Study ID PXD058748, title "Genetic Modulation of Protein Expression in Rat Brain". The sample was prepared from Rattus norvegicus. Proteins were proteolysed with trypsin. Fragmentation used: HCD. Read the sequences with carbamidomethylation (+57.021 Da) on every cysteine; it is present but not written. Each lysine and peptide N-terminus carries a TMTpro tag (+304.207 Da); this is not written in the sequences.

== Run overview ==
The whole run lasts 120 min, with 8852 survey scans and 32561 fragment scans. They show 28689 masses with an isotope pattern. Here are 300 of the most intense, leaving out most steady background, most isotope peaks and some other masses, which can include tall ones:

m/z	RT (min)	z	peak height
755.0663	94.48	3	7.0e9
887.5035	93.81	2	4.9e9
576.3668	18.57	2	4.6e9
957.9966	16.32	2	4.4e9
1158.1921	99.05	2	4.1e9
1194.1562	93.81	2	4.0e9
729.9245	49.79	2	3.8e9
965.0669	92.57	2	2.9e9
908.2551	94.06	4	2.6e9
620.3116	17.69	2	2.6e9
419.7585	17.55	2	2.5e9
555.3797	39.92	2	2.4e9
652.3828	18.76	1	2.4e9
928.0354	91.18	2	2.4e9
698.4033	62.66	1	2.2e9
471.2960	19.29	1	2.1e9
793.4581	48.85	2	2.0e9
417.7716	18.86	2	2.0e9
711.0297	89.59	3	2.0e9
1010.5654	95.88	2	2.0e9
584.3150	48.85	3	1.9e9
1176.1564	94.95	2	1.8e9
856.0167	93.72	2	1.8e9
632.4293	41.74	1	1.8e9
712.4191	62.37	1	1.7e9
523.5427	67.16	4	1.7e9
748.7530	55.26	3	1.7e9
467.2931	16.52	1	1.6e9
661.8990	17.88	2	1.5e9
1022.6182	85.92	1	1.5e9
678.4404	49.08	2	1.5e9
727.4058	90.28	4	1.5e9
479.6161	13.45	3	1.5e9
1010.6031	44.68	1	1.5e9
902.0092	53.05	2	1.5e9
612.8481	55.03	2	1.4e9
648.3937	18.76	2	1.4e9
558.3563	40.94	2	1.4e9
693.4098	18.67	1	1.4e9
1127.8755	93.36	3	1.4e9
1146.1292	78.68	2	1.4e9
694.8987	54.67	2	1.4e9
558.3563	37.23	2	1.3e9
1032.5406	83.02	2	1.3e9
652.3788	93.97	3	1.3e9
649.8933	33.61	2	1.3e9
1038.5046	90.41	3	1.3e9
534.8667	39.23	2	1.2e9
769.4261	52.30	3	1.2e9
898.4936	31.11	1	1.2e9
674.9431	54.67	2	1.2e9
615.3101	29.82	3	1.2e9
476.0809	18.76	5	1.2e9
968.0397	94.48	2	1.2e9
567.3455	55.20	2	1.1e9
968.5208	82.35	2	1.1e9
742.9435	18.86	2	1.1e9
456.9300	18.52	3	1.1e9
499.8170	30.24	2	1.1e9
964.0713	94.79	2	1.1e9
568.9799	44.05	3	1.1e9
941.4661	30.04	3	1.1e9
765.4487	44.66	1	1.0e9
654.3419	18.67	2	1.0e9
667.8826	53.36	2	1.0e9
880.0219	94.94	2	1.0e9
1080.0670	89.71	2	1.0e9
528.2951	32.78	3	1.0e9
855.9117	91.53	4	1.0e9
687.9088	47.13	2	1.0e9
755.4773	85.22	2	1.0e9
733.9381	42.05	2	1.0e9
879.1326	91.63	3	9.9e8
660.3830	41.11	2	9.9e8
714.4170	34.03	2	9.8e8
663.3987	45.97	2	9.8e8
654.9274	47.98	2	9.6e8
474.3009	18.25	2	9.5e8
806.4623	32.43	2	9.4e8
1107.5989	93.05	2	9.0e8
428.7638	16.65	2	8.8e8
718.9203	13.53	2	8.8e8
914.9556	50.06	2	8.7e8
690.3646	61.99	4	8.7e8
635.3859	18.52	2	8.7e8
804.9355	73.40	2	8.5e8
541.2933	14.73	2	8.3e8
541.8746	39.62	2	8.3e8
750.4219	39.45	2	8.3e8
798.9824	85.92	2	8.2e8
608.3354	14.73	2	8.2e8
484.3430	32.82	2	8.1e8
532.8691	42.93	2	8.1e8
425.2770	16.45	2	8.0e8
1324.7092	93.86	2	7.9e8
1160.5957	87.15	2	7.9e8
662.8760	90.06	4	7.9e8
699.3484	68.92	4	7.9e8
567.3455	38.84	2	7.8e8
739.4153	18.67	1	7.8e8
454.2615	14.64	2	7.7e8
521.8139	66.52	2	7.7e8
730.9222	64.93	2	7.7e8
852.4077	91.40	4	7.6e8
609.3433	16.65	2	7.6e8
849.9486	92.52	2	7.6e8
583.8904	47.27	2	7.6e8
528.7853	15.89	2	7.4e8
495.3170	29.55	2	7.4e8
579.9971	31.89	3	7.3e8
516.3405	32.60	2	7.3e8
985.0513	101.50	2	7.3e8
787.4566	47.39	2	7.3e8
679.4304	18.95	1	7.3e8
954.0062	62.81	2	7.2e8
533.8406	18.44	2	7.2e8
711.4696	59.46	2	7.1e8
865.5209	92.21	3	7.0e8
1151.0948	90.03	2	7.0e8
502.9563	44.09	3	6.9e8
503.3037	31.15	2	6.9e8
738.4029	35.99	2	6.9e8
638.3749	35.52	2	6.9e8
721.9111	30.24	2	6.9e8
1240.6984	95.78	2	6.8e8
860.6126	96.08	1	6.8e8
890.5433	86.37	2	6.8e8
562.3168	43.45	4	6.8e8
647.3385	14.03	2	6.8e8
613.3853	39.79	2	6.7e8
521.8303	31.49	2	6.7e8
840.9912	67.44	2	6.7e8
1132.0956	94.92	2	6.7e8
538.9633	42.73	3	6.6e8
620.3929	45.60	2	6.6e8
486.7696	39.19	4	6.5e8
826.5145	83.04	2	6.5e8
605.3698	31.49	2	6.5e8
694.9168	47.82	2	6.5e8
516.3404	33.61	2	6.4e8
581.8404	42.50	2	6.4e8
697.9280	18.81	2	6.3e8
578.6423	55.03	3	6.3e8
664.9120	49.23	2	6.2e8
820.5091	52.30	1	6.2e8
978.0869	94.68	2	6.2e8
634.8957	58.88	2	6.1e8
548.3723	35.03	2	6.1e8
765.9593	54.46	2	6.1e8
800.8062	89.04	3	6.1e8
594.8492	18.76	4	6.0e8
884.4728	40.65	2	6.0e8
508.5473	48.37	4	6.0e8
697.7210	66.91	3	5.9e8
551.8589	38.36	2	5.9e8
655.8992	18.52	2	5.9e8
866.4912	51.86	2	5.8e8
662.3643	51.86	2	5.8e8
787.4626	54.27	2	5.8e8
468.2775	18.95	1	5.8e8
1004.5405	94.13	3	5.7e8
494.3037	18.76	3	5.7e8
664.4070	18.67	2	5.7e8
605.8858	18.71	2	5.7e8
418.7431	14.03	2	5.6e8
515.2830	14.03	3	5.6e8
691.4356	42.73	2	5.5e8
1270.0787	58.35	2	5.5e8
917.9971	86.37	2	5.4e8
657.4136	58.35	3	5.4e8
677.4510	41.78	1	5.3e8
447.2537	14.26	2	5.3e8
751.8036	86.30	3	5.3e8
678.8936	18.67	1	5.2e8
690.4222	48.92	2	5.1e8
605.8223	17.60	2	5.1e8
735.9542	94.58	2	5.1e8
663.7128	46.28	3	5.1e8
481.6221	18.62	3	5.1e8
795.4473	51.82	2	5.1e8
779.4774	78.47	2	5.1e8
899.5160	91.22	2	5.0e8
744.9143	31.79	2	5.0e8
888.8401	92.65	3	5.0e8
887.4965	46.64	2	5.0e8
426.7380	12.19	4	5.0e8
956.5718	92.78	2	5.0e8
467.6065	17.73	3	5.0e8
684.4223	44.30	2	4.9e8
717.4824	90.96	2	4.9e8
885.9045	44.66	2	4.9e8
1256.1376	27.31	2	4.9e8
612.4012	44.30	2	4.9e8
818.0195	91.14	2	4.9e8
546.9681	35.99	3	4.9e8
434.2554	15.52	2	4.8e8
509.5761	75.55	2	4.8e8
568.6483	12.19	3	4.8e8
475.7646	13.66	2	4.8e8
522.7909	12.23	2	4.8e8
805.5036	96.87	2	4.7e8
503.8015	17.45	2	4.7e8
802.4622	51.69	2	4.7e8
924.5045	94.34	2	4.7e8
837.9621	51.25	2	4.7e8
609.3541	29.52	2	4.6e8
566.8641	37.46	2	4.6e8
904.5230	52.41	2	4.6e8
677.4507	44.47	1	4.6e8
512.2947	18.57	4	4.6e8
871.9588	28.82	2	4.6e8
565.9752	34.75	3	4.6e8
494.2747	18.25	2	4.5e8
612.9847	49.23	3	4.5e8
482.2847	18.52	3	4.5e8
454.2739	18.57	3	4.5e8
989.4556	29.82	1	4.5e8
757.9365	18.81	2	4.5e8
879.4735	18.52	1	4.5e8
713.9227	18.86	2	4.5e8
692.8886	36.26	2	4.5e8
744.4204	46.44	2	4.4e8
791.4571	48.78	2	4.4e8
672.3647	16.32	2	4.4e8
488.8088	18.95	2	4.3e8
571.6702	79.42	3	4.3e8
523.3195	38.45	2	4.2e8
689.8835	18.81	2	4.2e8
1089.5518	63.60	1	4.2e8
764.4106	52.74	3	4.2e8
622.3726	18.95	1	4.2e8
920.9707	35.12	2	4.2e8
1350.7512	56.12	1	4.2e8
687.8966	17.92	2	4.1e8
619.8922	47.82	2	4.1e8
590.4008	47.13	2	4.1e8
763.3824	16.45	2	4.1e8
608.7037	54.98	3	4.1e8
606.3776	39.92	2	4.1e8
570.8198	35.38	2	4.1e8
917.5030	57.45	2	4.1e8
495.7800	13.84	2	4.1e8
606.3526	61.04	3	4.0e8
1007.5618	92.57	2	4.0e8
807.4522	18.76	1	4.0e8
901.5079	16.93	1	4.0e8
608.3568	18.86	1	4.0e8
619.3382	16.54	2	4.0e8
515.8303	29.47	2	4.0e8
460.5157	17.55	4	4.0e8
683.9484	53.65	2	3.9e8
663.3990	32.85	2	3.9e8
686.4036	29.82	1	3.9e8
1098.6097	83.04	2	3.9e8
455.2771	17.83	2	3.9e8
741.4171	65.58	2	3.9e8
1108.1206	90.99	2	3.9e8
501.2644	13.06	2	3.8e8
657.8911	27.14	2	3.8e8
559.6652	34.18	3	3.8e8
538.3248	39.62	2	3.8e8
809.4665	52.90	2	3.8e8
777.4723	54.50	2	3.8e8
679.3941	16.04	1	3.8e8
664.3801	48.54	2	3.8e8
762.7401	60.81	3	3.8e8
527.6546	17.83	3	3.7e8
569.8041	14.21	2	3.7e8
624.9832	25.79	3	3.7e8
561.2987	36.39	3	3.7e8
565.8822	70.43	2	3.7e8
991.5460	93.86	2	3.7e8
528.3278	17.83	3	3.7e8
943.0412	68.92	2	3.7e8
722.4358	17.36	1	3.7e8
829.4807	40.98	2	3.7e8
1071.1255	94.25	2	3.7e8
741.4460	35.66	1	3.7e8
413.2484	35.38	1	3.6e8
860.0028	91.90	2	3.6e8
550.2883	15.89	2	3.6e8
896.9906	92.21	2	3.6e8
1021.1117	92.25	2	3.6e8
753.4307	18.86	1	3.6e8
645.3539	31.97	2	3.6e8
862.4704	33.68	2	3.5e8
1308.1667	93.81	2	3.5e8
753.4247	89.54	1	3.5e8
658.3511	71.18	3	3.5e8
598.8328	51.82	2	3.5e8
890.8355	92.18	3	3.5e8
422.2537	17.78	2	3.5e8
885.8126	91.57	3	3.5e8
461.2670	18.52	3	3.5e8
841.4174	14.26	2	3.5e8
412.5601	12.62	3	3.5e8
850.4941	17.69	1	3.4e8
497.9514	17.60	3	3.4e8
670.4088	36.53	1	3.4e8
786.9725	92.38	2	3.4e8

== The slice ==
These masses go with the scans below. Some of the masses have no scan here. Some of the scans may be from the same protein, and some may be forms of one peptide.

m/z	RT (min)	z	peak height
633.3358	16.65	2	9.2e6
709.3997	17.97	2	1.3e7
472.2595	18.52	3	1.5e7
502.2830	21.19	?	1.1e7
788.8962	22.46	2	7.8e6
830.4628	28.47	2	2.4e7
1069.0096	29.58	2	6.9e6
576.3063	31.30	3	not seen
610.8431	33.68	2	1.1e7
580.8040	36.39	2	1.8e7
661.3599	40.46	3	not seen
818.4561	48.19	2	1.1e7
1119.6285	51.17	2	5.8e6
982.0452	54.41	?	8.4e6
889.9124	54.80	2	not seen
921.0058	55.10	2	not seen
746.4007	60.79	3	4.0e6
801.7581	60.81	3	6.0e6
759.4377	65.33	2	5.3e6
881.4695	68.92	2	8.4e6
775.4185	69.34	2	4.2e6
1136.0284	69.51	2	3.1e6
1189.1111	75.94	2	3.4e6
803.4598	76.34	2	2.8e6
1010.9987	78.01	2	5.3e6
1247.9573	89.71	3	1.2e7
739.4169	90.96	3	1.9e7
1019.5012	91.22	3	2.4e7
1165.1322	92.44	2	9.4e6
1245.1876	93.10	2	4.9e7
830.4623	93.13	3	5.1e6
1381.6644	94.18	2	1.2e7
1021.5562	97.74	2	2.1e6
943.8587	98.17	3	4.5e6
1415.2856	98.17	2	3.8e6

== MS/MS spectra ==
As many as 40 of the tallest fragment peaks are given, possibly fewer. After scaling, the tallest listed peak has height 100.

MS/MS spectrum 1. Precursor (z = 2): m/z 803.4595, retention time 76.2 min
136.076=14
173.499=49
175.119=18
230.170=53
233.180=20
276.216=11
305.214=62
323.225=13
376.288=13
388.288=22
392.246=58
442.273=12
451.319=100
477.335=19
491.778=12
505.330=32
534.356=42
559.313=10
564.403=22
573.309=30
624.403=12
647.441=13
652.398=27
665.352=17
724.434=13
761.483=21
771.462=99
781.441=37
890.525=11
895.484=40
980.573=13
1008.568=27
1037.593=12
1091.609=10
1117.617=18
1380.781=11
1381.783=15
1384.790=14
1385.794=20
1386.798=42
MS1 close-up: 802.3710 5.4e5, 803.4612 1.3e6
Ions assigned: 451.319: y(1) +K, 392.246: b(1) +S, 505.330: b(2) +I, 652.398: b(3) +F, 781.441: b(4) +E, 895.484: b(5) +N, 1008.568: b(6) +L, 534.356: y(2)-CH4SO, 647.441: y(3)-CH4SO, 761.483: y(4)-CH4SO, 890.525: y(5)-CH4SO, 1037.593: y(6)-CH4SO, 1091.609: b(7)-CH4SO, 477.335: a(2), 624.403: a(3), 980.573: a(6), 771.462: precursor-CH4SO++, 305.214: cleaved tag
Proposed peptides: {"SIFENLM[Oxidation]K": "99%"}
Source protein: Phosphatidylinositol-3,5-bisphosphate 3-phosphatase MTMR2 (Mtmr2, A6JN73)

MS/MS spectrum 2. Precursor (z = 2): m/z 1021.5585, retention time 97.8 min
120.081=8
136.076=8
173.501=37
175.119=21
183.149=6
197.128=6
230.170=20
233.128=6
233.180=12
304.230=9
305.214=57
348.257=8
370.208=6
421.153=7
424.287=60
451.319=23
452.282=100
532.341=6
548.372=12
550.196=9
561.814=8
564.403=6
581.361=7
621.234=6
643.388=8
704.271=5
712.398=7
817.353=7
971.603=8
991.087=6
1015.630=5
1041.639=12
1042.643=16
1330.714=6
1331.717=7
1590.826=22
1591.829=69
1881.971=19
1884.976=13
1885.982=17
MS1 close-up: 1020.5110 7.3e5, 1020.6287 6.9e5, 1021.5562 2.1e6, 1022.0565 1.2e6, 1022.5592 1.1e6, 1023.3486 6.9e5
Ions assigned: 175.119: y(1) +R, 643.388: y(5), 1041.639: y(9), 1330.714: y(11) +CE, 1590.826: y(13) +PY, 452.282: b(1) +F, 712.398: b(3) +PY, 424.287: a(1), 370.208: int(LQQ), 421.153: int(PYC), 550.196: int(PYCE), 621.234: int(PYCEA), 120.081: Imm-F, 136.076: Imm-Y, 305.214: cleaved tag, 1331.717: y(11) M+1
Proposed peptides: {"FPYCEATLLQQLVR": "90%"}
Source protein: Ankyrin repeat and MYND domain containing 2 (Ankmy2, A0ABK0LW01)

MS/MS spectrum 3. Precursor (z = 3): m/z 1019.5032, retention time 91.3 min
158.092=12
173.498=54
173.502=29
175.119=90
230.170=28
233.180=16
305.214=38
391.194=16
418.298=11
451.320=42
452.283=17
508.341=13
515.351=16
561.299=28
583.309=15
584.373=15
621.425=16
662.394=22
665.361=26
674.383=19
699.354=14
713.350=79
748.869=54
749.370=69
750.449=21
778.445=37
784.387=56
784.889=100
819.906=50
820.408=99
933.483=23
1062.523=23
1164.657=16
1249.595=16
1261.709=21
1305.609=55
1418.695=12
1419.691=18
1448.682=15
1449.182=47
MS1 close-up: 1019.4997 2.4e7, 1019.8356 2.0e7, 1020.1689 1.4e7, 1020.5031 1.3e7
Ions assigned: 175.119: y(1) +R, 391.194: y(3) +TD, 561.299: y(5) +GL, 674.383: y(6) +L, 933.483: y(8) +CV, 1062.523: y(9) +E, 1305.609: y(12) +GGE, 1418.695: y(13) +I, 452.283: b(1) +F, 583.309: b(7)++, 713.350: b(9)++ +ME, 748.869: b(10)++ +A, 784.387: b(11)++ +A, 819.906: b(12)++ +A, 158.092: y(1)-NH3, 662.394: b(3)-NH3, 305.214: cleaved tag, 749.370: b(10)++ M+1, 784.889: b(11)++ M+1, 1419.691: y(13) M+1
Proposed peptides: {"FARPCTQMEAAAIGGEECVLGLTDR": "99%"}
Source protein: Elongator complex protein 1 (Ikbkap, A6KDR4)

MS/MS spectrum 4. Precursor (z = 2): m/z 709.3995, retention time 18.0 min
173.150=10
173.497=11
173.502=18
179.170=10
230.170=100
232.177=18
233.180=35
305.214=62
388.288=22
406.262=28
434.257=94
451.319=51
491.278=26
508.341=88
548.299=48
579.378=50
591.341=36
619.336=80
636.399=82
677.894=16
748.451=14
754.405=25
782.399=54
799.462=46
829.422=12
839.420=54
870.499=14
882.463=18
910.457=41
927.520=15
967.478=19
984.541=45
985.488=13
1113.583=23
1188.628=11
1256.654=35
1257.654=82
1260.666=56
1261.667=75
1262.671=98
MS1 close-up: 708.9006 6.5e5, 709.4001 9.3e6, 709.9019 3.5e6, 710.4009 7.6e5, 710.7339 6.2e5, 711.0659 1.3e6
Ions assigned: 451.319: y(1) +K, 508.341: y(2) +G, 579.378: y(3) +A, 636.399: y(4) +G, 799.462: y(5) +Y, 870.499: y(6) +A, 927.520: y(7) +G, 984.541: y(8) +G, 434.257: b(1) +E, 491.278: b(2) +G, 548.299: b(3) +G, 619.336: b(4) +A, 782.399: b(5) +Y, 839.420: b(6) +G, 910.457: b(7) +A, 967.478: b(8) +G, 406.262: a(1), 591.341: a(4), 754.405: a(5), 882.463: a(7), 305.214: cleaved tag
Proposed peptides: {"EGGAYGAGK": "99%"}
Source protein: Synaptogyrin-1 (Syngr1, Q62876)

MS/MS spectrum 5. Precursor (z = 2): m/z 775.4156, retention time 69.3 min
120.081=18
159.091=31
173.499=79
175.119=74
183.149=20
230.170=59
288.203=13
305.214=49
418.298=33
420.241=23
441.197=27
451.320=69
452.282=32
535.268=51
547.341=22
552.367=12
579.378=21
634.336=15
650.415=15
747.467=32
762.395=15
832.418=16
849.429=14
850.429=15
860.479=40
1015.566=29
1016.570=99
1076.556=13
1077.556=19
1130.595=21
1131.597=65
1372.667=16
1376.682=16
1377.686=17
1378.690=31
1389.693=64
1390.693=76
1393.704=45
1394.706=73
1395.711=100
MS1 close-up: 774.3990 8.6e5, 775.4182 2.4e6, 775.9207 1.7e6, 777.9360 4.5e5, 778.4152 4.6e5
Ions assigned: 175.119: y(1) +R, 288.203: y(2) +L, 1015.566: y(8), 1130.595: y(9) +D, 420.241: b(1) +D, 535.268: b(2) +D, 634.336: b(3) +V, 762.395: b(4) +Q, 849.429: b(5) +S, 1076.556: b(7) +IN, 159.091: Imm-W, 305.214: cleaved tag
Proposed peptides: {"DDVQSINWLR": "99%"}
Source protein: Fibroblast growth factor receptor 1 (Fgfr1, Q04589)

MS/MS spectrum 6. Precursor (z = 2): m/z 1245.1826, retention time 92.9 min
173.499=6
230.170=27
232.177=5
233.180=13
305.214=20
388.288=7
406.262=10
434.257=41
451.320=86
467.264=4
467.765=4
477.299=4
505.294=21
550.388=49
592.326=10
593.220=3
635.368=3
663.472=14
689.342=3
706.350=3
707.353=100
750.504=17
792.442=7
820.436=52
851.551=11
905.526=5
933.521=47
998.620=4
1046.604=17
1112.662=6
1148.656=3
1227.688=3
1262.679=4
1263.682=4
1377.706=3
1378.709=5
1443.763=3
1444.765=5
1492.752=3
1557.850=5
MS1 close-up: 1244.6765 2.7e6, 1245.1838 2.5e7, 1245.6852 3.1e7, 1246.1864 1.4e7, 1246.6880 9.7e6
Ions assigned: 451.320: y(1) +K, 550.388: y(2) +V, 663.472: y(3) +I, 750.504: y(4) +S, 851.551: y(5) +T, 998.620: y(6) +F, 1112.662: y(7) +N, 1227.688: y(8) +D, 1443.763: y(10) +TD, 434.257: b(1) +E, 505.294: b(2) +A, 592.326: b(3) +S, 707.353: b(4) +D, 820.436: b(5) +I, 933.521: b(6) +I, 1046.604: b(7) +L, 1262.679: b(9) +TD, 1377.706: b(10) +D, 689.342: b(4)-H2O, 406.262: a(1), 477.299: a(2), 792.442: a(5), 905.526: a(6), 305.214: cleaved tag, 1263.682: b(9) M+1, 1444.765: y(10) M+1
Proposed peptides: {"EASDIILTDDNFTSIVK": "99%"}
Source protein: Plasma membrane calcium-transporting ATPase 3 (Atp2b3, Q64568) (or a close relative)

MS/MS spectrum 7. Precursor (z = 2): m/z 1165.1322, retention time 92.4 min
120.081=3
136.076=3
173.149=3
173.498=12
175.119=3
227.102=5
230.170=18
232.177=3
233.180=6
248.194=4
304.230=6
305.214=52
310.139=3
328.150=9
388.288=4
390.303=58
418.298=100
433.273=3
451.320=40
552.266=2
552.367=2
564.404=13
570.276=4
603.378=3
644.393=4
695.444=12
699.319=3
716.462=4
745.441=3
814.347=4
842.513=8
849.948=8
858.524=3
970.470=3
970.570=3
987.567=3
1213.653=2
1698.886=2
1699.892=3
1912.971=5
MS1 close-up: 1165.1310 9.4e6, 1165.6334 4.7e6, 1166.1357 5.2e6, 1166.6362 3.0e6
Ions assigned: 451.320: y(1) +K, 564.404: y(2) +L, 695.444: y(3) +M, 842.513: y(4) +F, 970.570: y(5) +Q, 1213.653: y(7) +DQ, 418.298: b(1) +I, 644.393: b(3) +PE, 745.441: b(4) +T, 858.524: b(5) +L, 987.567: b(6) +E, 390.303: a(1), 227.102: int(PE), 310.139: int(PET-H2O), 328.150: int(PET), 570.276: int(PETLE), 699.319: int(PETLEE), 120.081: Imm-F, 305.214: cleaved tag
Proposed peptides: {"IPETLEEDQQFMLK": "99%"}
Source protein: SEC63 homolog, protein translocation regulator (Sec63, A0A8I5ZYJ9)

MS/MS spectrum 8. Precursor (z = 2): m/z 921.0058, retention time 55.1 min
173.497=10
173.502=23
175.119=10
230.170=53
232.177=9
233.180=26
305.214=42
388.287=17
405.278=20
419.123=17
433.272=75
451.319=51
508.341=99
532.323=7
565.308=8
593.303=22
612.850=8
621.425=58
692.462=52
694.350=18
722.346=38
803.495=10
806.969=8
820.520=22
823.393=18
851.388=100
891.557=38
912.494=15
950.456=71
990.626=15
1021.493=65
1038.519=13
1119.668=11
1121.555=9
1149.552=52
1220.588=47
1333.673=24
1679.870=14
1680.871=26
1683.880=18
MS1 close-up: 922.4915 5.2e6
Ions assigned: 451.319: y(1) +K, 508.341: y(2) +G, 621.425: y(3) +L, 692.462: y(4) +A, 820.520: y(5) +Q, 891.557: y(6) +A, 990.626: y(7) +V, 1119.668: y(8) +E, 433.272: b(1) +Q, 593.303: b(2) +C, 722.346: b(3) +E, 851.388: b(4) +E, 950.456: b(5) +V, 1021.493: b(6) +A, 1149.552: b(7) +Q, 1220.588: b(8) +A, 1333.673: b(9) +L, 803.495: y(5)-NH3, 405.278: a(1), 565.308: a(2), 694.350: a(3), 823.393: a(4), 1121.555: a(7), 912.494: precursor-NH3++, 419.123: int(CEE), 305.214: cleaved tag
Proposed peptides: {"QCEEVAQALGK": "99%"}
Source protein: Galactokinase (Galk1, A0A8I6ARU6)

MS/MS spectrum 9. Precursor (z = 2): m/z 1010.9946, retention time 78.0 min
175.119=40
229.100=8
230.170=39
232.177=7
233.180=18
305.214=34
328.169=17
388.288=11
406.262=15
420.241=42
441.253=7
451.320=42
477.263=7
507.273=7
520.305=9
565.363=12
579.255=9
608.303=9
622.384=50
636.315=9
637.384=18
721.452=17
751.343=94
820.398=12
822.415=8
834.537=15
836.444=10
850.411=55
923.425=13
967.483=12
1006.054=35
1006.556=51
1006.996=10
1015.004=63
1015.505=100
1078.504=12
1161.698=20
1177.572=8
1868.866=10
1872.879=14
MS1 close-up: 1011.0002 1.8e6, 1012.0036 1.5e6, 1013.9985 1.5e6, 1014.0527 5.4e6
Ions assigned: 451.320: y(1) +K, 637.384: y(3) +GE, 420.241: b(1) +D, 477.263: b(2) +G, 608.303: b(3) +M, 923.425: b(5) +WE, 305.214: cleaved tag
Proposed peptides: {"DGMWEAFQDGEK": "90%"}
Source protein: Neuronal pentraxin-2 (Nptx2, P97738)

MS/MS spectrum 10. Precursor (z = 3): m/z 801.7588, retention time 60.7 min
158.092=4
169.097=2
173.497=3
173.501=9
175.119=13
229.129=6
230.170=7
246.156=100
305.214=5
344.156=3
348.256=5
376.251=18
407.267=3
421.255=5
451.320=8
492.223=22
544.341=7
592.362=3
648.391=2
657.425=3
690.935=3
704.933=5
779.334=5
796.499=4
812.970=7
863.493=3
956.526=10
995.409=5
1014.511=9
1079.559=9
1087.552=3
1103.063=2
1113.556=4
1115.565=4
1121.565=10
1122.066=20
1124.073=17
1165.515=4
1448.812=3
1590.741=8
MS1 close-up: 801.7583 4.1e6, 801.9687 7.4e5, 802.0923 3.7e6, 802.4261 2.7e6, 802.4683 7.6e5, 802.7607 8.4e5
Ions assigned: 175.119: y(1) +R, 246.156: y(2) +A, 492.223: y(4) +MD, 779.334: y(7) +TAD, 995.409: y(9) +SE, 1165.515: y(11) +GL, 1590.741: y(16), 1014.511: y(20)++, 376.251: b(1) +A, 544.341: b(3) +PA, 657.425: b(4) +I, 407.267: b(5)++ +R, 648.391: b(11)++, 704.933: b(12)++ +L, 812.970: b(14)++ +SE, 863.493: b(15)++ +T, 956.526: b(17)++ +AD, 1079.559: b(19)++ +MD, 158.092: y(1)-NH3, 229.129: y(2)-NH3, 344.156: y(3)-NH3, 796.499: b(5)-NH3, 348.256: a(1), 169.097: int(PA), 305.214: cleaved tag
Proposed peptides: {"APAIRPGGTLGLSETADMDAR": "99%"}
Source protein: Tankyrase 1 binding protein 1 (Tnks1bp1, D3ZF26)

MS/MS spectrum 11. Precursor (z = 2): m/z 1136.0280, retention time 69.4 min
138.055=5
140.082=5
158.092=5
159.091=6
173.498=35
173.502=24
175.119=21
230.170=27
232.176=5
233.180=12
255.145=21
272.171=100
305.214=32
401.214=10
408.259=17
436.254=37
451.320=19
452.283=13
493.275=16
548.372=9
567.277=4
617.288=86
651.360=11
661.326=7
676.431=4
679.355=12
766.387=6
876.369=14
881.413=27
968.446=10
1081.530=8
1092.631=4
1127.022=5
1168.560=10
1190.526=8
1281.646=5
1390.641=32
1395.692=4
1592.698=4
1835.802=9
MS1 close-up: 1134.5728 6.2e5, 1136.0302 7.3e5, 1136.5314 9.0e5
Ions assigned: 175.119: y(1) +R, 272.171: y(2) +P, 401.214: y(3) +E, 617.288: y(5) +SE, 876.369: y(8) +SGD, 1190.526: y(11) +SLN, 1390.641: y(13) +SL, 1592.698: y(15) +SD, 1835.802: y(17) +GW, 436.254: b(1) +M, 493.275: b(2) +G, 679.355: b(3) +W, 766.387: b(4) +S, 881.413: b(5) +D, 968.446: b(6) +S, 1081.530: b(7) +L, 1168.560: b(8) +S, 1281.646: b(9) +L, 1395.692: b(10) +N, 158.092: y(1)-NH3, 255.145: y(2)-NH3, 408.259: a(1), 651.360: a(3), 1127.022: precursor-H2O++, 159.091: Imm-W, 305.214: cleaved tag
Proposed peptides: {"MGWSDSLSLNSGDSEEPR": "99%"}
Source protein: Tankyrase 1 binding protein 1 (Tnks1bp1, D3ZF26)

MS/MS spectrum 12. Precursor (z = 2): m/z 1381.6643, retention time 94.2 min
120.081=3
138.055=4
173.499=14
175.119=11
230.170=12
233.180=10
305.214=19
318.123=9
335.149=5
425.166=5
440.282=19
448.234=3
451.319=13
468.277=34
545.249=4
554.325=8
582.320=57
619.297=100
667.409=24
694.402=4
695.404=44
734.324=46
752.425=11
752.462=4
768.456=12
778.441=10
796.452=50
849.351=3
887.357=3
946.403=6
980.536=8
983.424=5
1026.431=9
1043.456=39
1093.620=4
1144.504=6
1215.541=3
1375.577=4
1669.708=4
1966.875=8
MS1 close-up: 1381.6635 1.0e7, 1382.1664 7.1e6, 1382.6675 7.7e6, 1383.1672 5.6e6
Ions assigned: 175.119: y(1) +R, 335.149: y(2) +C, 448.234: y(3) +L, 619.297: y(5) +GN, 734.324: y(6) +D, 849.351: y(7) +D, 946.403: y(8) +P, 1043.456: y(9) +P, 1144.504: y(10) +T, 1215.541: y(11) +A, 1375.577: y(12) +C, 1669.708: y(14) +FF, 1966.875: y(17) +PSI, 468.277: b(1) +Y, 582.320: b(2) +N, 695.404: b(3) +L, 796.452: b(4) +T, 980.536: b(6) +PS, 1093.620: b(7) +I, 318.123: y(2)-NH3, 545.249: y(4)-NH3, 1026.431: y(9)-NH3, 778.441: b(4)-H2O, 440.282: a(1), 554.325: a(2), 667.409: a(3), 768.456: a(4), 425.166: int(PPDD), 120.081: Imm-F, 305.214: cleaved tag
Proposed peptides: {"YNLTPSIFFCATPPDDGNLCR": "99%"}
Source protein: Sorbitol dehydrogenase (Sord, P27867)

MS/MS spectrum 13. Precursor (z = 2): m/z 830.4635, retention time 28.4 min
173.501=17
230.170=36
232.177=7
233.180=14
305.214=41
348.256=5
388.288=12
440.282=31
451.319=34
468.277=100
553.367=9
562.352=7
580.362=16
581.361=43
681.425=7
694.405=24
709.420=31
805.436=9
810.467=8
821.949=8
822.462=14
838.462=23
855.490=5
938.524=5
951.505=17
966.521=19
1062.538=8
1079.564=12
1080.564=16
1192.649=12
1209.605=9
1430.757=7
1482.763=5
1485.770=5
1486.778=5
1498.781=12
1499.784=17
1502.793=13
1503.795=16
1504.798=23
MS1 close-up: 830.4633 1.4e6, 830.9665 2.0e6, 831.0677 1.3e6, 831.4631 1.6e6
Ions assigned: 451.319: y(1) +K, 580.362: y(2) +E, 694.405: y(3) +N, 822.462: y(4) +Q, 951.505: y(5) +E, 1079.564: y(6) +Q, 1192.649: y(7) +I, 468.277: b(1) +Y, 581.361: b(2) +I, 709.420: b(3) +Q, 838.462: b(4) +E, 966.521: b(5) +Q, 1080.564: b(6) +N, 1209.605: b(7) +E, 562.352: y(2)-H2O, 805.436: y(4)-NH3, 440.282: a(1), 553.367: a(2), 681.425: a(3), 810.467: a(4), 938.524: a(5), 821.949: precursor-NH3++, 305.214: cleaved tag
Proposed peptides: {"YIQEQNEK": "99%"}
Source protein: Golgin subfamily A member 7 (Golga7, Q6AYQ1)

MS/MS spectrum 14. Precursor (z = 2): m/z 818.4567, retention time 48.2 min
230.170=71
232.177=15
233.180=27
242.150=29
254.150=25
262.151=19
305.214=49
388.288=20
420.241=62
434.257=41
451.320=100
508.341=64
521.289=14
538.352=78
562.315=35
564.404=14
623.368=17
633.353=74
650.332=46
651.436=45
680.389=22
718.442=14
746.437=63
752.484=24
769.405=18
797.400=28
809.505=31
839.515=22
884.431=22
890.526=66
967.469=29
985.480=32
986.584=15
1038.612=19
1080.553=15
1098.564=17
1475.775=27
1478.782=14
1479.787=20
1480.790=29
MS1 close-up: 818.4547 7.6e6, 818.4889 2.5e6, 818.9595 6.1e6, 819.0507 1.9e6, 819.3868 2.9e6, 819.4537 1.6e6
Ions assigned: 451.320: y(1) +K, 538.352: y(2) +S, 651.436: y(3) +I, 752.484: y(4) +T, 839.515: y(5) +S, 986.584: y(6) +F, 420.241: b(1) +D, 521.289: b(2) +T, 650.332: b(3) +E, 797.400: b(4) +F, 884.431: b(5) +S, 985.480: b(6) +T, 1098.564: b(7) +I, 967.469: b(6)-H2O, 1080.553: b(7)-H2O, 769.405: a(4), 305.214: cleaved tag
Proposed peptides: {"DTEFSTISK": "99%"}
Source protein: Gamma-aminobutyric acid receptor subunit alpha-3 (Gabra3, P20236)

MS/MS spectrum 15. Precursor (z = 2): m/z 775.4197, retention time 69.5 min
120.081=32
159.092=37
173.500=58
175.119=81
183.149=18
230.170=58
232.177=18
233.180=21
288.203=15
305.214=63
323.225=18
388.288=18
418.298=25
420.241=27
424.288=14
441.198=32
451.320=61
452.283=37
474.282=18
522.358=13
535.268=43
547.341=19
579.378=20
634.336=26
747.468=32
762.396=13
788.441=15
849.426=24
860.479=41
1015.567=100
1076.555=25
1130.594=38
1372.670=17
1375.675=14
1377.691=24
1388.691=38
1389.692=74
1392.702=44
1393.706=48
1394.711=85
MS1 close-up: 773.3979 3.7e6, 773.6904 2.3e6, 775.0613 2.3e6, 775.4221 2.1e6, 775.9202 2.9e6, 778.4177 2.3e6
Same precursor as scan 5 and at about the same time. The peaks in common include scan 5's b(3), b(4), b(5), b(7), y(1), y(2), y(8) and y(9).
Ions assigned: 175.119: y(1) +R, 288.203: y(2) +L, 474.282: y(3) +W, 788.441: y(6) +SIN, 1015.567: y(8) +VQ, 1130.594: y(9) +D, 420.241: b(1) +D, 535.268: b(2) +D, 634.336: b(3) +V, 762.396: b(4) +Q, 849.426: b(5) +S, 1076.555: b(7) +IN, 159.092: Imm-W, 305.214: cleaved tag
Proposed peptides: {"DDVQSINWLR": "99%"}
Source protein: Fibroblast growth factor receptor 1 (Fgfr1, Q04589)

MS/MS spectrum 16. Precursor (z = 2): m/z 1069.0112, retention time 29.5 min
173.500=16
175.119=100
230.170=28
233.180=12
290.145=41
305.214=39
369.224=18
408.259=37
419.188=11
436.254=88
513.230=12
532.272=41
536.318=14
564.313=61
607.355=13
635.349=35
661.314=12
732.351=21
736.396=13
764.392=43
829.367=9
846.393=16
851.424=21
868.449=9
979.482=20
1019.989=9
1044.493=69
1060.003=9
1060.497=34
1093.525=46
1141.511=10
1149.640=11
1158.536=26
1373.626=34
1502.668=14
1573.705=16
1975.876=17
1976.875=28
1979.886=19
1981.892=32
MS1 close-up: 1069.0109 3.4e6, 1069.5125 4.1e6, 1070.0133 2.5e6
Ions assigned: 175.119: y(1) +R, 290.145: y(2) +D, 419.188: y(3) +E, 532.272: y(4) +L, 661.314: y(5) +E, 732.351: y(6) +A, 846.393: y(7) +N, 1044.493: y(9) +PT, 1158.536: y(10) +N, 1373.626: y(12) +SQ, 1502.668: y(13) +E, 1573.705: y(14) +A, 436.254: b(1) +M, 564.313: b(2) +Q, 635.349: b(3) +A, 764.392: b(4) +E, 851.424: b(5) +S, 979.482: b(6) +Q, 1093.525: b(7) +N, 829.367: y(7)-NH3, 1141.511: y(10)-NH3, 408.259: a(1), 536.318: a(2), 607.355: a(3), 736.396: a(4), 1060.003: precursor-H2O++, 1060.497: precursor-NH3++, 513.230: int(PTNAE), 305.214: cleaved tag
Proposed peptides: {"MQAESQNPTNAELEDR": "99%"}
Source protein: Tankyrase 1 binding protein 1 (Tnks1bp1, D3ZF26)

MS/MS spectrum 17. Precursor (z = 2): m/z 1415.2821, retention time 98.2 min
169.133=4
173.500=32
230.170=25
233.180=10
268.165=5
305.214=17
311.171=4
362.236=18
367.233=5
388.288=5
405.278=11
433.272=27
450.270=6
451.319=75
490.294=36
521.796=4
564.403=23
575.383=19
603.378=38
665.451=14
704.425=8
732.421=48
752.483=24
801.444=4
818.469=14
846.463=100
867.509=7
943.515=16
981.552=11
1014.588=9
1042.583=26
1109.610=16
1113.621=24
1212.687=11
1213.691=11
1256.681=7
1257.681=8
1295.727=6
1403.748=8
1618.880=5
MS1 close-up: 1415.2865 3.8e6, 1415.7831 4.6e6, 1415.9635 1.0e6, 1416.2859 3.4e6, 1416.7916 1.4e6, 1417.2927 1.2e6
Ions assigned: 451.319: y(1) +K, 564.403: y(2) +L, 665.451: y(3) +T, 752.483: y(4) +S, 867.509: y(5) +D, 981.552: y(6) +N, 1109.610: y(8) +GA, 1256.681: y(9) +F, 1403.748: y(10) +F, 362.236: b(1) +G, 433.272: b(2) +A, 490.294: b(3) +G, 603.378: b(4) +L, 732.421: b(5) +E, 846.463: b(6) +N, 943.515: b(7) +P, 1042.583: b(8) +V, 1113.621: b(9) +A, 1212.687: b(10) +V, 1295.727: b(11)-H2O, 405.278: a(2), 575.383: a(4), 704.425: a(5), 818.469: a(6), 1014.588: a(8), 268.165: int(PVA), 311.171: int(NPV), 367.233: int(PVAV), 305.214: cleaved tag, 1213.691: b(10) M+1, 1257.681: y(9) M+1
Proposed peptides: {"GAGLENPVAVTIFFGANDSTLK": "99%"}
Source protein: Isoamyl acetate-hydrolyzing esterase 1 homolog (Iah1, Q711G3)

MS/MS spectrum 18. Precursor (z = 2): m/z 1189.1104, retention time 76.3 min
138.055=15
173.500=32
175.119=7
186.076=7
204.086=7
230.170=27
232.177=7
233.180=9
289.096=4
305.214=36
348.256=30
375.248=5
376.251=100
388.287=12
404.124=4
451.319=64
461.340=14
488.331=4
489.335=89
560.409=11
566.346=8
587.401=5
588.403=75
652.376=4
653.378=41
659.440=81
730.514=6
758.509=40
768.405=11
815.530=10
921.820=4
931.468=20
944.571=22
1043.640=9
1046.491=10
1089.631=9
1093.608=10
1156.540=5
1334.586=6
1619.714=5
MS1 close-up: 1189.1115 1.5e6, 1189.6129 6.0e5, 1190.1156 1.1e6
Ions assigned: 451.319: y(1) +K, 566.346: y(2) +D, 653.378: y(3) +S, 768.405: y(4) +D, 931.468: y(5) +Y, 1046.491: y(6) +D, 1334.586: y(8) +CQ, 1619.714: y(11) +GEV, 376.251: b(1) +A, 489.335: b(2) +L, 588.403: b(3) +V, 659.440: b(4) +A, 758.509: b(5) +V, 815.530: b(6) +G, 944.571: b(7) +E, 1043.640: b(8) +V, 1156.540: y(7)-H2O, 348.256: a(1), 461.340: a(2), 560.409: a(3), 730.514: a(5), 289.096: int(CQ), 404.124: int(CQD), 305.214: cleaved tag
Proposed peptides: {"ALVAVGEVCQDYDSDK": "99%"}
Source protein: Copine-7 (Cpne7, H1UBN0)

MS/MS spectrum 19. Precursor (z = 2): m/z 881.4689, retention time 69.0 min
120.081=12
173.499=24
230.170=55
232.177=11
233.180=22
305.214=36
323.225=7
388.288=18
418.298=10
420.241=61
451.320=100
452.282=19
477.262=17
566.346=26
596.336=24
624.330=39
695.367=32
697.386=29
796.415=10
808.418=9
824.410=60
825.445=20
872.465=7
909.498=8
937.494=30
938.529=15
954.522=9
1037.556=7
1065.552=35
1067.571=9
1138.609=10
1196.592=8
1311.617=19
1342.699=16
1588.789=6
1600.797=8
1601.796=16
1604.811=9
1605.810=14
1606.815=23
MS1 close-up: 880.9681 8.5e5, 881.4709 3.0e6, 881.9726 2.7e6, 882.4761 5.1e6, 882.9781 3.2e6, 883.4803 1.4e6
Ions assigned: 451.320: y(1) +K, 566.346: y(2) +D, 697.386: y(3) +M, 825.445: y(4) +Q, 938.529: y(5) +L, 1067.571: y(6) +E, 1138.609: y(7) +A, 1342.699: y(9) +GF, 420.241: b(1) +D, 477.262: b(2) +G, 624.330: b(3) +F, 695.367: b(4) +A, 824.410: b(5) +E, 937.494: b(6) +L, 1065.552: b(7) +Q, 1196.592: b(8) +M, 1311.617: b(9) +D, 808.418: y(4)-NH3, 596.336: a(3), 796.415: a(5), 909.498: a(6), 1037.556: a(7), 872.465: precursor-H2O++, 120.081: Imm-F, 305.214: cleaved tag
Proposed peptides: {"DGFAELQMDK": "99%"}
Source protein: Plexin C1 (Plxnc1, A0A8I5ZKT8)

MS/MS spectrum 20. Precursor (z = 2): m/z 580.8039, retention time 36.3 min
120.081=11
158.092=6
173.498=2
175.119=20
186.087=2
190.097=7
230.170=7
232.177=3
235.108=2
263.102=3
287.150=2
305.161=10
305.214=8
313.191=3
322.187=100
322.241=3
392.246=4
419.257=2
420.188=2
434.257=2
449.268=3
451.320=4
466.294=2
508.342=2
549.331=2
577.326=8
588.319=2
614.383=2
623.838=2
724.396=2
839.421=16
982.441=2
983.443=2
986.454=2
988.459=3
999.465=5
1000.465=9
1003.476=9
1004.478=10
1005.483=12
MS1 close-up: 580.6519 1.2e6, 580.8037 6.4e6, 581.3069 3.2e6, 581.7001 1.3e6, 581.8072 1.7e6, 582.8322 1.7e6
Ions assigned: 175.119: y(1) +R, 322.187: y(2) +F, 392.246: b(1) +S, 449.268: b(2) +G, 577.326: b(3) +Q, 724.396: b(4) +F, 839.421: b(5) +D, 158.092: y(1)-NH3, 305.161: y(2)-NH3, 420.188: y(3)-NH3, 549.331: a(3), 186.087: int(GQ), 235.108: int(FD-CO), 263.102: int(FD), 120.081: Imm-F, 305.214: cleaved tag
Proposed peptides: {"SGQFDFR": "99%"}
Source protein: Mitochondrial import inner membrane translocase subunit Tim21 (Timm21, Q5U2X7)

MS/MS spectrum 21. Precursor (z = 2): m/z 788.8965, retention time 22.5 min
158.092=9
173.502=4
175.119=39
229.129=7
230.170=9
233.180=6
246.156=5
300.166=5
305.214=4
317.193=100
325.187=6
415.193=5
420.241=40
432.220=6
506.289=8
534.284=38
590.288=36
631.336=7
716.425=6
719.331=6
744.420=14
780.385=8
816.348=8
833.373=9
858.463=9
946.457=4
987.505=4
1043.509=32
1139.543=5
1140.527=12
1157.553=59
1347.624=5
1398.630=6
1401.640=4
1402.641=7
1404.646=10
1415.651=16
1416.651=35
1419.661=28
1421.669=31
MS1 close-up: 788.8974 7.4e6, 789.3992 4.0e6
Ions assigned: 175.119: y(1) +R, 246.156: y(2) +A, 317.193: y(3) +A, 432.220: y(4) +D, 590.288: y(6) +GT, 719.331: y(7) +E, 833.373: y(8) +N, 946.457: y(9) +L, 1043.509: y(10) +P, 1157.553: y(11) +N, 420.241: b(1) +D, 534.284: b(2) +N, 631.336: b(3) +P, 744.420: b(4) +L, 858.463: b(5) +N, 987.505: b(6) +E, 158.092: y(1)-NH3, 229.129: y(2)-NH3, 300.166: y(3)-NH3, 415.193: y(4)-NH3, 816.348: y(8)-NH3, 1139.543: y(11)-H2O, 1140.527: y(11)-NH3, 506.289: a(2), 716.425: a(4), 780.385: precursor-NH3++, 325.187: int(NPL), 305.214: cleaved tag
Proposed peptides: {"DNPLNEGTDAAR": "99%"}
Source protein: Synaptogyrin-1 (Syngr1, Q62876)

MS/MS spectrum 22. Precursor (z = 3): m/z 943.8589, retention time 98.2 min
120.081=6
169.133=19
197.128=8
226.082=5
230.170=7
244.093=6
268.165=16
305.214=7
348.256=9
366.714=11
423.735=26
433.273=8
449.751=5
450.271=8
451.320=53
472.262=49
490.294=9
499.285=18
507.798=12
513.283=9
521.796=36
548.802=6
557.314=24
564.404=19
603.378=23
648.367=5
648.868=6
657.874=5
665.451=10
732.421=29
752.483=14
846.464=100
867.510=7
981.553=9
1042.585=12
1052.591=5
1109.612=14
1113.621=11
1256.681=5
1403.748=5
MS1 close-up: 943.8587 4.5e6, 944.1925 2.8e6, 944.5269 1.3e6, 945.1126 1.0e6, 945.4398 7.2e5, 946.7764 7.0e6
Same neutral mass as scan 17, at another charge and at about the same time. Recurring here: scan 17's y(2), y(3), y(4), y(5), y(6), y(8), y(9) and y(10).
Ions assigned: 451.320: y(1) +K, 564.404: y(2) +L, 665.451: y(3) +T, 752.483: y(4) +S, 867.510: y(5) +D, 981.553: y(6) +N, 1052.591: y(7) +A, 1109.612: y(8) +G, 1256.681: y(9) +F, 1403.748: y(10) +F, 433.273: b(2) +GA, 490.294: b(3) +G, 603.378: b(4) +L, 732.421: b(5) +E, 846.464: b(6) +N, 1042.585: b(8) +PV, 1113.621: b(9) +A, 169.133: int(PV-CO), 197.128: int(PV), 226.082: int(EN-H2O), 244.093: int(EN), 268.165: int(PVA), 120.081: Imm-F, 305.214: cleaved tag
Proposed peptides: {"GAGLENPVAVTIFFGANDSTLK": "99%"}
Source protein: Isoamyl acetate-hydrolyzing esterase 1 homolog (Iah1, Q711G3)

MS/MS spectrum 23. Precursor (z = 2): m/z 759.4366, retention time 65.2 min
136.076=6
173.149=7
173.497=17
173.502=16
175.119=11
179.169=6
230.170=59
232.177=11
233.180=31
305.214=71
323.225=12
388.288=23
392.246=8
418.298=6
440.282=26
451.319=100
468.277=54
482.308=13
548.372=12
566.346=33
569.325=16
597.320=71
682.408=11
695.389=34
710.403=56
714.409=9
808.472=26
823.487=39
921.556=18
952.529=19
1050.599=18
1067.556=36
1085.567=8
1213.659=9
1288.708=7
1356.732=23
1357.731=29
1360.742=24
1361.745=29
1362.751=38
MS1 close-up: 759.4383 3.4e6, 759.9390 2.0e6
Ions assigned: 451.319: y(1) +K, 566.346: y(2) +D, 695.389: y(3) +E, 808.472: y(4) +L, 921.556: y(5) +L, 1050.599: y(6) +E, 468.277: b(1) +Y, 597.320: b(2) +E, 710.403: b(3) +L, 823.487: b(4) +L, 952.529: b(5) +E, 1067.556: b(6) +D, 440.282: a(1), 569.325: a(2), 682.408: a(3), 136.076: Imm-Y, 305.214: cleaved tag
Proposed peptides: {"YELLEDK": "50%", "YELIEDK": "50%"}
Source protein: Short transient receptor potential channel 3 (Trpc3, Q9JMI9)

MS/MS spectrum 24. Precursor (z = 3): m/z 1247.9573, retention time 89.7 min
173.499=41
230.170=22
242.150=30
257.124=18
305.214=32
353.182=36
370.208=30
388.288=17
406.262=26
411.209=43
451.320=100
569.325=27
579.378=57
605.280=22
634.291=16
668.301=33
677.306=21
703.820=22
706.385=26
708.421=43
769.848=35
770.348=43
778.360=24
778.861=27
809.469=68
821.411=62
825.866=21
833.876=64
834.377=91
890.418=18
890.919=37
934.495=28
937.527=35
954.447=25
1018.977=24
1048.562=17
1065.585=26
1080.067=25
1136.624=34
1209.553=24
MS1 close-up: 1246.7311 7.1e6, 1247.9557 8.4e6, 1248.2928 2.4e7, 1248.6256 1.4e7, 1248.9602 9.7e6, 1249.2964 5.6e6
Ions assigned: 451.320: y(1) +K, 579.378: y(2) +Q, 708.421: y(3) +E, 809.469: y(4) +T, 937.527: y(5) +Q, 1065.585: y(6) +Q, 1136.624: y(7) +A, 406.262: b(1) +T, 569.325: b(2) +Y, 706.385: b(3) +H, 821.411: b(4) +D, 411.209: b(4)++, 934.495: b(5) +L, 1209.553: b(7) +CD, 605.280: b(7)++, 677.306: b(9)++ +GS, 769.848: b(11)++ +AN, 833.876: b(12)++ +Q, 890.418: b(13)++ +L, 954.447: b(14)++ +Q, 1048.562: y(6)-NH3, 668.301: b(9)-H2O++, 703.820: b(10)-H2O++, 242.150: int(QL), 257.124: int(QQ), 370.208: int(QLQ), 305.214: cleaved tag, 770.348: b(11)++ M+1, 834.377: b(12)++ M+1, 890.919: b(13)++ M+1
Proposed peptides: {"TYHDLCDGSANQLQQLQSELAQQTEQK": "99%"}
Source protein: Microtubule-actin cross-linking factor 1 (Macf1, D3ZHV2)

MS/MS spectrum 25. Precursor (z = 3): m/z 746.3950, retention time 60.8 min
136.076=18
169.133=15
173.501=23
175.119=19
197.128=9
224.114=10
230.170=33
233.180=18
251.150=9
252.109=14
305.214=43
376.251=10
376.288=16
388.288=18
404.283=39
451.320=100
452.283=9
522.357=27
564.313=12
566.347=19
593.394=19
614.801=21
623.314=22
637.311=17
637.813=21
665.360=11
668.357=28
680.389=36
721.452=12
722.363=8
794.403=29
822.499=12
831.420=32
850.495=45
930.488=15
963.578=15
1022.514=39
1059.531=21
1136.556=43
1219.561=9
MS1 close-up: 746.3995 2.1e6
Ions assigned: 451.320: y(1) +K, 522.357: y(2) +A, 593.394: y(3) +A, 721.452: y(5) +GA, 822.499: y(6) +T, 376.251: b(1) +A, 668.357: b(3) +YE, 831.420: b(4) +Y, 930.488: b(5) +V, 1059.531: b(6) +E, 1219.561: b(7) +C, 452.283: y(7)-H2O++, 136.076: Imm-Y, 305.214: cleaved tag
Proposed peptides: {"AYEYVECPVTGAAAK": "99%"}
Source protein: Holocytochrome c-type synthase (Hccs, D3ZL85)
Likely co-fragmented peptide: VCTELDNHLGINDK [z=3] - 564.313: b(2), 566.347: y(2), 665.360: b(3), 680.389: y(3), 794.403: b(4), 850.495: y(5), 963.578: y(6), 1022.514: b(6), 1136.556: b(7)

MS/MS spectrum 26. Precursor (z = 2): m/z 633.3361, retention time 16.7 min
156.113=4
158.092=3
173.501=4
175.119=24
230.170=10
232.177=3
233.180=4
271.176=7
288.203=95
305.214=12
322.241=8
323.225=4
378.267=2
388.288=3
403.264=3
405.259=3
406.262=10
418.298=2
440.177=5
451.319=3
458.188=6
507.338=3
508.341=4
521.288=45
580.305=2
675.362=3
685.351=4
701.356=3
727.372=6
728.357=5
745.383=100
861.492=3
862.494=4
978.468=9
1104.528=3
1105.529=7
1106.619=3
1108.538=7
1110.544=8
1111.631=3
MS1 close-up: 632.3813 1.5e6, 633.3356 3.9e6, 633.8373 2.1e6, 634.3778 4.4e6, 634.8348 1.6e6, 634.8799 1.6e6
Ions assigned: 175.119: y(1) +R, 288.203: y(2) +L, 745.383: y(7), 406.262: b(1) +T, 521.288: b(2) +D, 675.362: b(4) +PG, 978.468: b(7) +TSD, 158.092: y(1)-NH3, 271.176: y(2)-NH3, 727.372: y(7)-H2O, 728.357: y(7)-NH3, 378.267: a(1), 458.188: int(PGTSD), 305.214: cleaved tag
Proposed peptides: {"TDPGTSDLR": "98%"}
Source protein: E3 ubiquitin-protein ligase BRE1B (Rnf40, Q8CJB9)

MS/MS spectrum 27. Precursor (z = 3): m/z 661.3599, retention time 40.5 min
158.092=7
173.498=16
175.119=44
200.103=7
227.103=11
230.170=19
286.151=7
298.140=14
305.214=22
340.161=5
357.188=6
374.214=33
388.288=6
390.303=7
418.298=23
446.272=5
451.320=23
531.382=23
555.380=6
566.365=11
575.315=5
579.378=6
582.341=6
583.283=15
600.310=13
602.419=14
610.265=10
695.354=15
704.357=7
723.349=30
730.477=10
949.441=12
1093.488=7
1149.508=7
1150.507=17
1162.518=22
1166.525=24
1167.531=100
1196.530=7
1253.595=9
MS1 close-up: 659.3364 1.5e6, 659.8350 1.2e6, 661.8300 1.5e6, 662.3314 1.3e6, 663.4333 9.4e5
Ions assigned: 175.119: y(1) +R, 446.272: y(4) +LSA, 575.315: y(5) +E, 704.357: y(6) +E, 418.298: b(1) +L, 531.382: b(2) +L, 602.419: b(3) +A, 730.477: b(4) +Q, 158.092: y(1)-NH3, 390.303: a(1), 298.140: int(PAE), 305.214: cleaved tag
Proposed peptides: {"LLAQPAENHEELSAR": "99%"}
Source protein: Unc-80 homolog, NALCN channel complex subunit (Unc80, D3ZXX3)

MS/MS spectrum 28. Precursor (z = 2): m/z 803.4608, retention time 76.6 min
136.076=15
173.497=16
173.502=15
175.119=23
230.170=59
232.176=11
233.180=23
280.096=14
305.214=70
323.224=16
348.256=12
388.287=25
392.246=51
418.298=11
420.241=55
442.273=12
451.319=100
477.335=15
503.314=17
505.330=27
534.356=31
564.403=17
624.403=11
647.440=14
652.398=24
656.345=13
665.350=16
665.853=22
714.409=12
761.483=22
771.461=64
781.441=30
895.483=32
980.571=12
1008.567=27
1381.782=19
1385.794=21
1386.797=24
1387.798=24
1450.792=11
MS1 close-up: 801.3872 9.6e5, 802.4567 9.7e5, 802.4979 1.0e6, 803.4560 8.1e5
The same precursor as scan 1 and at about the same time. Shared peaks include that scan's b(1), b(2), b(3), b(4), b(5), b(6) and y(1).
Ions assigned: 451.319: y(1) +K, 392.246: b(1) +S, 505.330: b(2) +I, 652.398: b(3) +F, 781.441: b(4) +E, 895.483: b(5) +N, 1008.567: b(6) +L, 534.356: y(2)-CH4SO, 647.440: y(3)-CH4SO, 761.483: y(4)-CH4SO, 477.335: a(2), 624.403: a(3), 980.571: a(6), 771.461: precursor-CH4SO++, 305.214: cleaved tag
Proposed peptides: {"SIFENLM[Oxidation]K": "99%"}
Source protein: Phosphatidylinositol-3,5-bisphosphate 3-phosphatase MTMR2 (Mtmr2, A6JN73)

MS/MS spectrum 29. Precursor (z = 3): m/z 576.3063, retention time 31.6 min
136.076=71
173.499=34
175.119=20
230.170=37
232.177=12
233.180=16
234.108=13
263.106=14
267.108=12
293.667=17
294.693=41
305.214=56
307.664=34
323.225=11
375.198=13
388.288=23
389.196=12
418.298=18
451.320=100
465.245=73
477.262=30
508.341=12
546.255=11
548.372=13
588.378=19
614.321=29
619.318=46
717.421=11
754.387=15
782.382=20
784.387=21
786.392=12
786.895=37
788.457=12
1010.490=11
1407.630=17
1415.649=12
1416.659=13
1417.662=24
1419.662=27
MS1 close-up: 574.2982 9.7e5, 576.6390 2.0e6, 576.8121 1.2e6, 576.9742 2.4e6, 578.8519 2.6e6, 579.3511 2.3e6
Ions assigned: 451.320: y(1) +K, 588.378: y(2) +H, 294.693: y(2)++, 717.421: y(3) +E, 465.245: b(1) +C, 619.318: b(3) +PG, 782.382: b(4) +Y, 1010.490: b(6) +LD, 754.387: a(4), 546.255: int(PGYLD), 136.076: Imm-Y, 305.214: cleaved tag
Proposed peptides: {"CPGYLDEHK": "99%"}
Source protein: Vacuolar protein sorting 13 homolog A (Vps13a, A0A8I5ZVN0)

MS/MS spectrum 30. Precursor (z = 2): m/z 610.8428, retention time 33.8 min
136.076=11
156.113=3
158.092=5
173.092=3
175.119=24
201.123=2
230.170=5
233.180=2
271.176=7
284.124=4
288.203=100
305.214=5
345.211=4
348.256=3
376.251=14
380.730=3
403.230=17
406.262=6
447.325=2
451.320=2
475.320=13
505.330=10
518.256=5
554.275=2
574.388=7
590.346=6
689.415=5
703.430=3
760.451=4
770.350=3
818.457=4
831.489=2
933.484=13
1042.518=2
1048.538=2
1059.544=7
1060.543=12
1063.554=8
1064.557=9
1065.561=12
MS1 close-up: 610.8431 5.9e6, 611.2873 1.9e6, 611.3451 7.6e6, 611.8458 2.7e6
Ions assigned: 175.119: y(1) +R, 288.203: y(2) +L, 403.230: y(3) +D, 518.256: y(4) +D, 376.251: b(1) +A, 475.320: b(2) +V, 574.388: b(3) +V, 703.430: b(4) +E, 818.457: b(5) +D, 933.484: b(6) +D, 158.092: y(1)-NH3, 271.176: y(2)-NH3, 348.256: a(1), 447.325: a(2), 305.214: cleaved tag
Proposed peptides: {"AVVEDDLR": "99%"}
Source protein: Arf-GAP with GTPase, ANK repeat and PH domain-containing protein 3 (Agap3, A0A0G2K2D4)

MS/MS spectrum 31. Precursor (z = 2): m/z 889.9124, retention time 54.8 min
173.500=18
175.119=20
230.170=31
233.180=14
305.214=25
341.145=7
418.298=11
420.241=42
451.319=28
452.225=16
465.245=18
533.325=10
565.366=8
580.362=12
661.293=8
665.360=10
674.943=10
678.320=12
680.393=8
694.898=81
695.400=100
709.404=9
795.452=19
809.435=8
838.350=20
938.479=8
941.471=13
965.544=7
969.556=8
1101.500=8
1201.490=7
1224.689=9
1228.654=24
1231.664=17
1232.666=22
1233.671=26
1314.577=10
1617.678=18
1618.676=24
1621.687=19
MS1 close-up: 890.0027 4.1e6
Ions assigned: 175.119: y(1) +R, 452.225: y(3) +NY, 678.320: y(5) +PE, 838.350: y(6) +C, 1201.490: y(9) +SFE, 1314.577: y(10) +L, 465.245: b(1) +C, 665.360: b(3) +LS, 941.471: b(5) +FE, 1101.500: b(6) +C, 661.293: y(5)-NH3, 305.214: cleaved tag
Proposed peptides: {"CLSFECPENYR": "99%"}
Source protein: Fibulin-1 (Fbln1, D3ZQ25)

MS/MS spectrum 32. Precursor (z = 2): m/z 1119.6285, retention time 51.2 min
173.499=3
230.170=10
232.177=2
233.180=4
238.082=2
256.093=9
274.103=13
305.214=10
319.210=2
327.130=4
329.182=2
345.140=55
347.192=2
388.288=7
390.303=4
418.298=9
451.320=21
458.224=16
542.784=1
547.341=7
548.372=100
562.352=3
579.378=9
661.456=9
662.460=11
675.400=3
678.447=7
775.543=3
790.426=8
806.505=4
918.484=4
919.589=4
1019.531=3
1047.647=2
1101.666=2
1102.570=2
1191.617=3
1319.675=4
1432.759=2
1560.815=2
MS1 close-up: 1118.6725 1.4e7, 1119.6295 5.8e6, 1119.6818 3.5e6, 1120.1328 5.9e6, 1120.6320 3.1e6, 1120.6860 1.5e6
Ions assigned: 451.320: y(1) +K, 579.378: y(2) +Q, 678.447: y(3) +V, 806.505: y(4) +Q, 919.589: y(5) +L, 1047.647: y(6) +Q, 418.298: b(1) +L, 547.341: b(2) +E, 675.400: b(3) +Q, 790.426: b(4) +D, 918.484: b(5) +Q, 1019.531: b(6) +T, 1191.617: b(8) +TA, 1319.675: b(9) +Q, 1432.759: b(10) +L, 1560.815: b(11) +Q, 562.352: y(2)-NH3, 1101.666: y(7)-NH3, 1102.570: b(7)-H2O, 390.303: a(1), 327.130: int(DQT-H2O), 345.140: int(DQT), 305.214: cleaved tag
Proposed peptides: {"LEQDQTTAQLQVQK": "99%"}
Source protein: Microtubule-actin cross-linking factor 1 (Macf1, D3ZHV2)

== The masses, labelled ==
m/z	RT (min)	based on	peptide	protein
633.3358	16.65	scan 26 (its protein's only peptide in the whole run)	TDPGTSDLR	Rnf40 (rests on one peptide)
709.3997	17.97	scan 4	EGGAYGAGK	Syngr1
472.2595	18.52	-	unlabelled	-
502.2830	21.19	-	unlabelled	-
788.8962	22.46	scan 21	DNPLNEGTDAAR	Syngr1
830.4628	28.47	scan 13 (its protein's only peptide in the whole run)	YIQEQNEK	Golga7 (rests on one peptide)
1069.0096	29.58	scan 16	MQAESQNPTNAELEDR	Tnks1bp1
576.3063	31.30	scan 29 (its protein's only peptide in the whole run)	CPGYLDEHK	Vps13a (rests on one peptide)
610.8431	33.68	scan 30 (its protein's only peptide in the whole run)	AVVEDDLR	Agap3 (rests on one peptide)
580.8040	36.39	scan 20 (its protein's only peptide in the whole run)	SGQFDFR	Timm21 (rests on one peptide)
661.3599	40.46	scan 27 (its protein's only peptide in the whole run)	LLAQPAENHEELSAR	Unc80 (rests on one peptide)
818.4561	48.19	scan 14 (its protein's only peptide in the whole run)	DTEFSTISK	Gabra3 (rests on one peptide)
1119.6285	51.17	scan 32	LEQDQTTAQLQVQK	Macf1
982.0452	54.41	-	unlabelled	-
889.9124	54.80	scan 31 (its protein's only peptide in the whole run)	CLSFECPENYR	Fbln1 (rests on one peptide)
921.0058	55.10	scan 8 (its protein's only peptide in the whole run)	QCEEVAQALGK	Galk1 (rests on one peptide)
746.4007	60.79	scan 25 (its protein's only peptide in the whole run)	AYEYVECPVTGAAAK	Hccs (rests on one peptide)
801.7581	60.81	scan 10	APAIRPGGTLGLSETADMDAR	Tnks1bp1
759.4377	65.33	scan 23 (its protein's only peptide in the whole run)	YELLEDK (I or L uncertain)	Trpc3 (rests on one peptide)
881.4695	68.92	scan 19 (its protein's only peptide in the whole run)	DGFAELQMDK	Plxnc1 (rests on one peptide)
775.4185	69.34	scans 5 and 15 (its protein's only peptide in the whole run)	DDVQSINWLR	Fgfr1 (rests on one peptide)
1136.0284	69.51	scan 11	MGWSDSLSLNSGDSEEPR	Tnks1bp1
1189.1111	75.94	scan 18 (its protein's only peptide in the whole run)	ALVAVGEVCQDYDSDK	Cpne7 (rests on one peptide)
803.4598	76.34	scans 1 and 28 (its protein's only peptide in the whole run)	SIFENLM[Oxidation]K	Mtmr2 (rests on one peptide)
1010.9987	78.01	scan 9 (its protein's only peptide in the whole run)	DGMWEAFQDGEK	Nptx2 (rests on one peptide)
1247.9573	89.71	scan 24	TYHDLCDGSANQLQQLQSELAQQTEQK	Macf1
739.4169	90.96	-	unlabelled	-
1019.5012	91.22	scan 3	FARPCTQMEAAAIGGEECVLGLTDR	Ikbkap
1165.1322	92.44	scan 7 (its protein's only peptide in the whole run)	IPETLEEDQQFMLK	Sec63 (rests on one peptide)
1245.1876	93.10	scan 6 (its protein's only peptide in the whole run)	EASDIILTDDNFTSIVK	Atp2b3 (or a close relative) (rests on one peptide)
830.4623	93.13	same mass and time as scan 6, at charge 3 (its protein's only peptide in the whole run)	EASDIILTDDNFTSIVK	Atp2b3 (or a close relative) (rests on one peptide)
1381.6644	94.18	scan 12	YNLTPSIFFCATPPDDGNLCR	Sord
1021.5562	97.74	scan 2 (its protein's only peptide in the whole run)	FPYCEATLLQQLVR	Ankmy2 (rests on one peptide)
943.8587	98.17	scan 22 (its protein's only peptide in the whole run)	GAGLENPVAVTIFFGANDSTLK	Iah1 (rests on one peptide)
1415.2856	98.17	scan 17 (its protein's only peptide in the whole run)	GAGLENPVAVTIFFGANDSTLK	Iah1 (rests on one peptide)

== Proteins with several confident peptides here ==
- Scans 4 and 21: 2 peptides of Synaptogyrin-1 (Syngr1, Q62876). These scans cover residues 2-10 and 137-148 of its 234 residues.
- Scans 10, 11 and 16: 3 peptides of Tankyrase 1 binding protein 1 (Tnks1bp1, D3ZF26). These scans cover residues 1051-1066, 1179-1196 and 1561-1581 of its 1705 residues.
- Scans 24 and 32: 2 peptides of Microtubule-actin cross-linking factor 1 (Macf1, D3ZHV2). These scans cover residues 1517-1543 and 3744-3757 of its 5430 residues.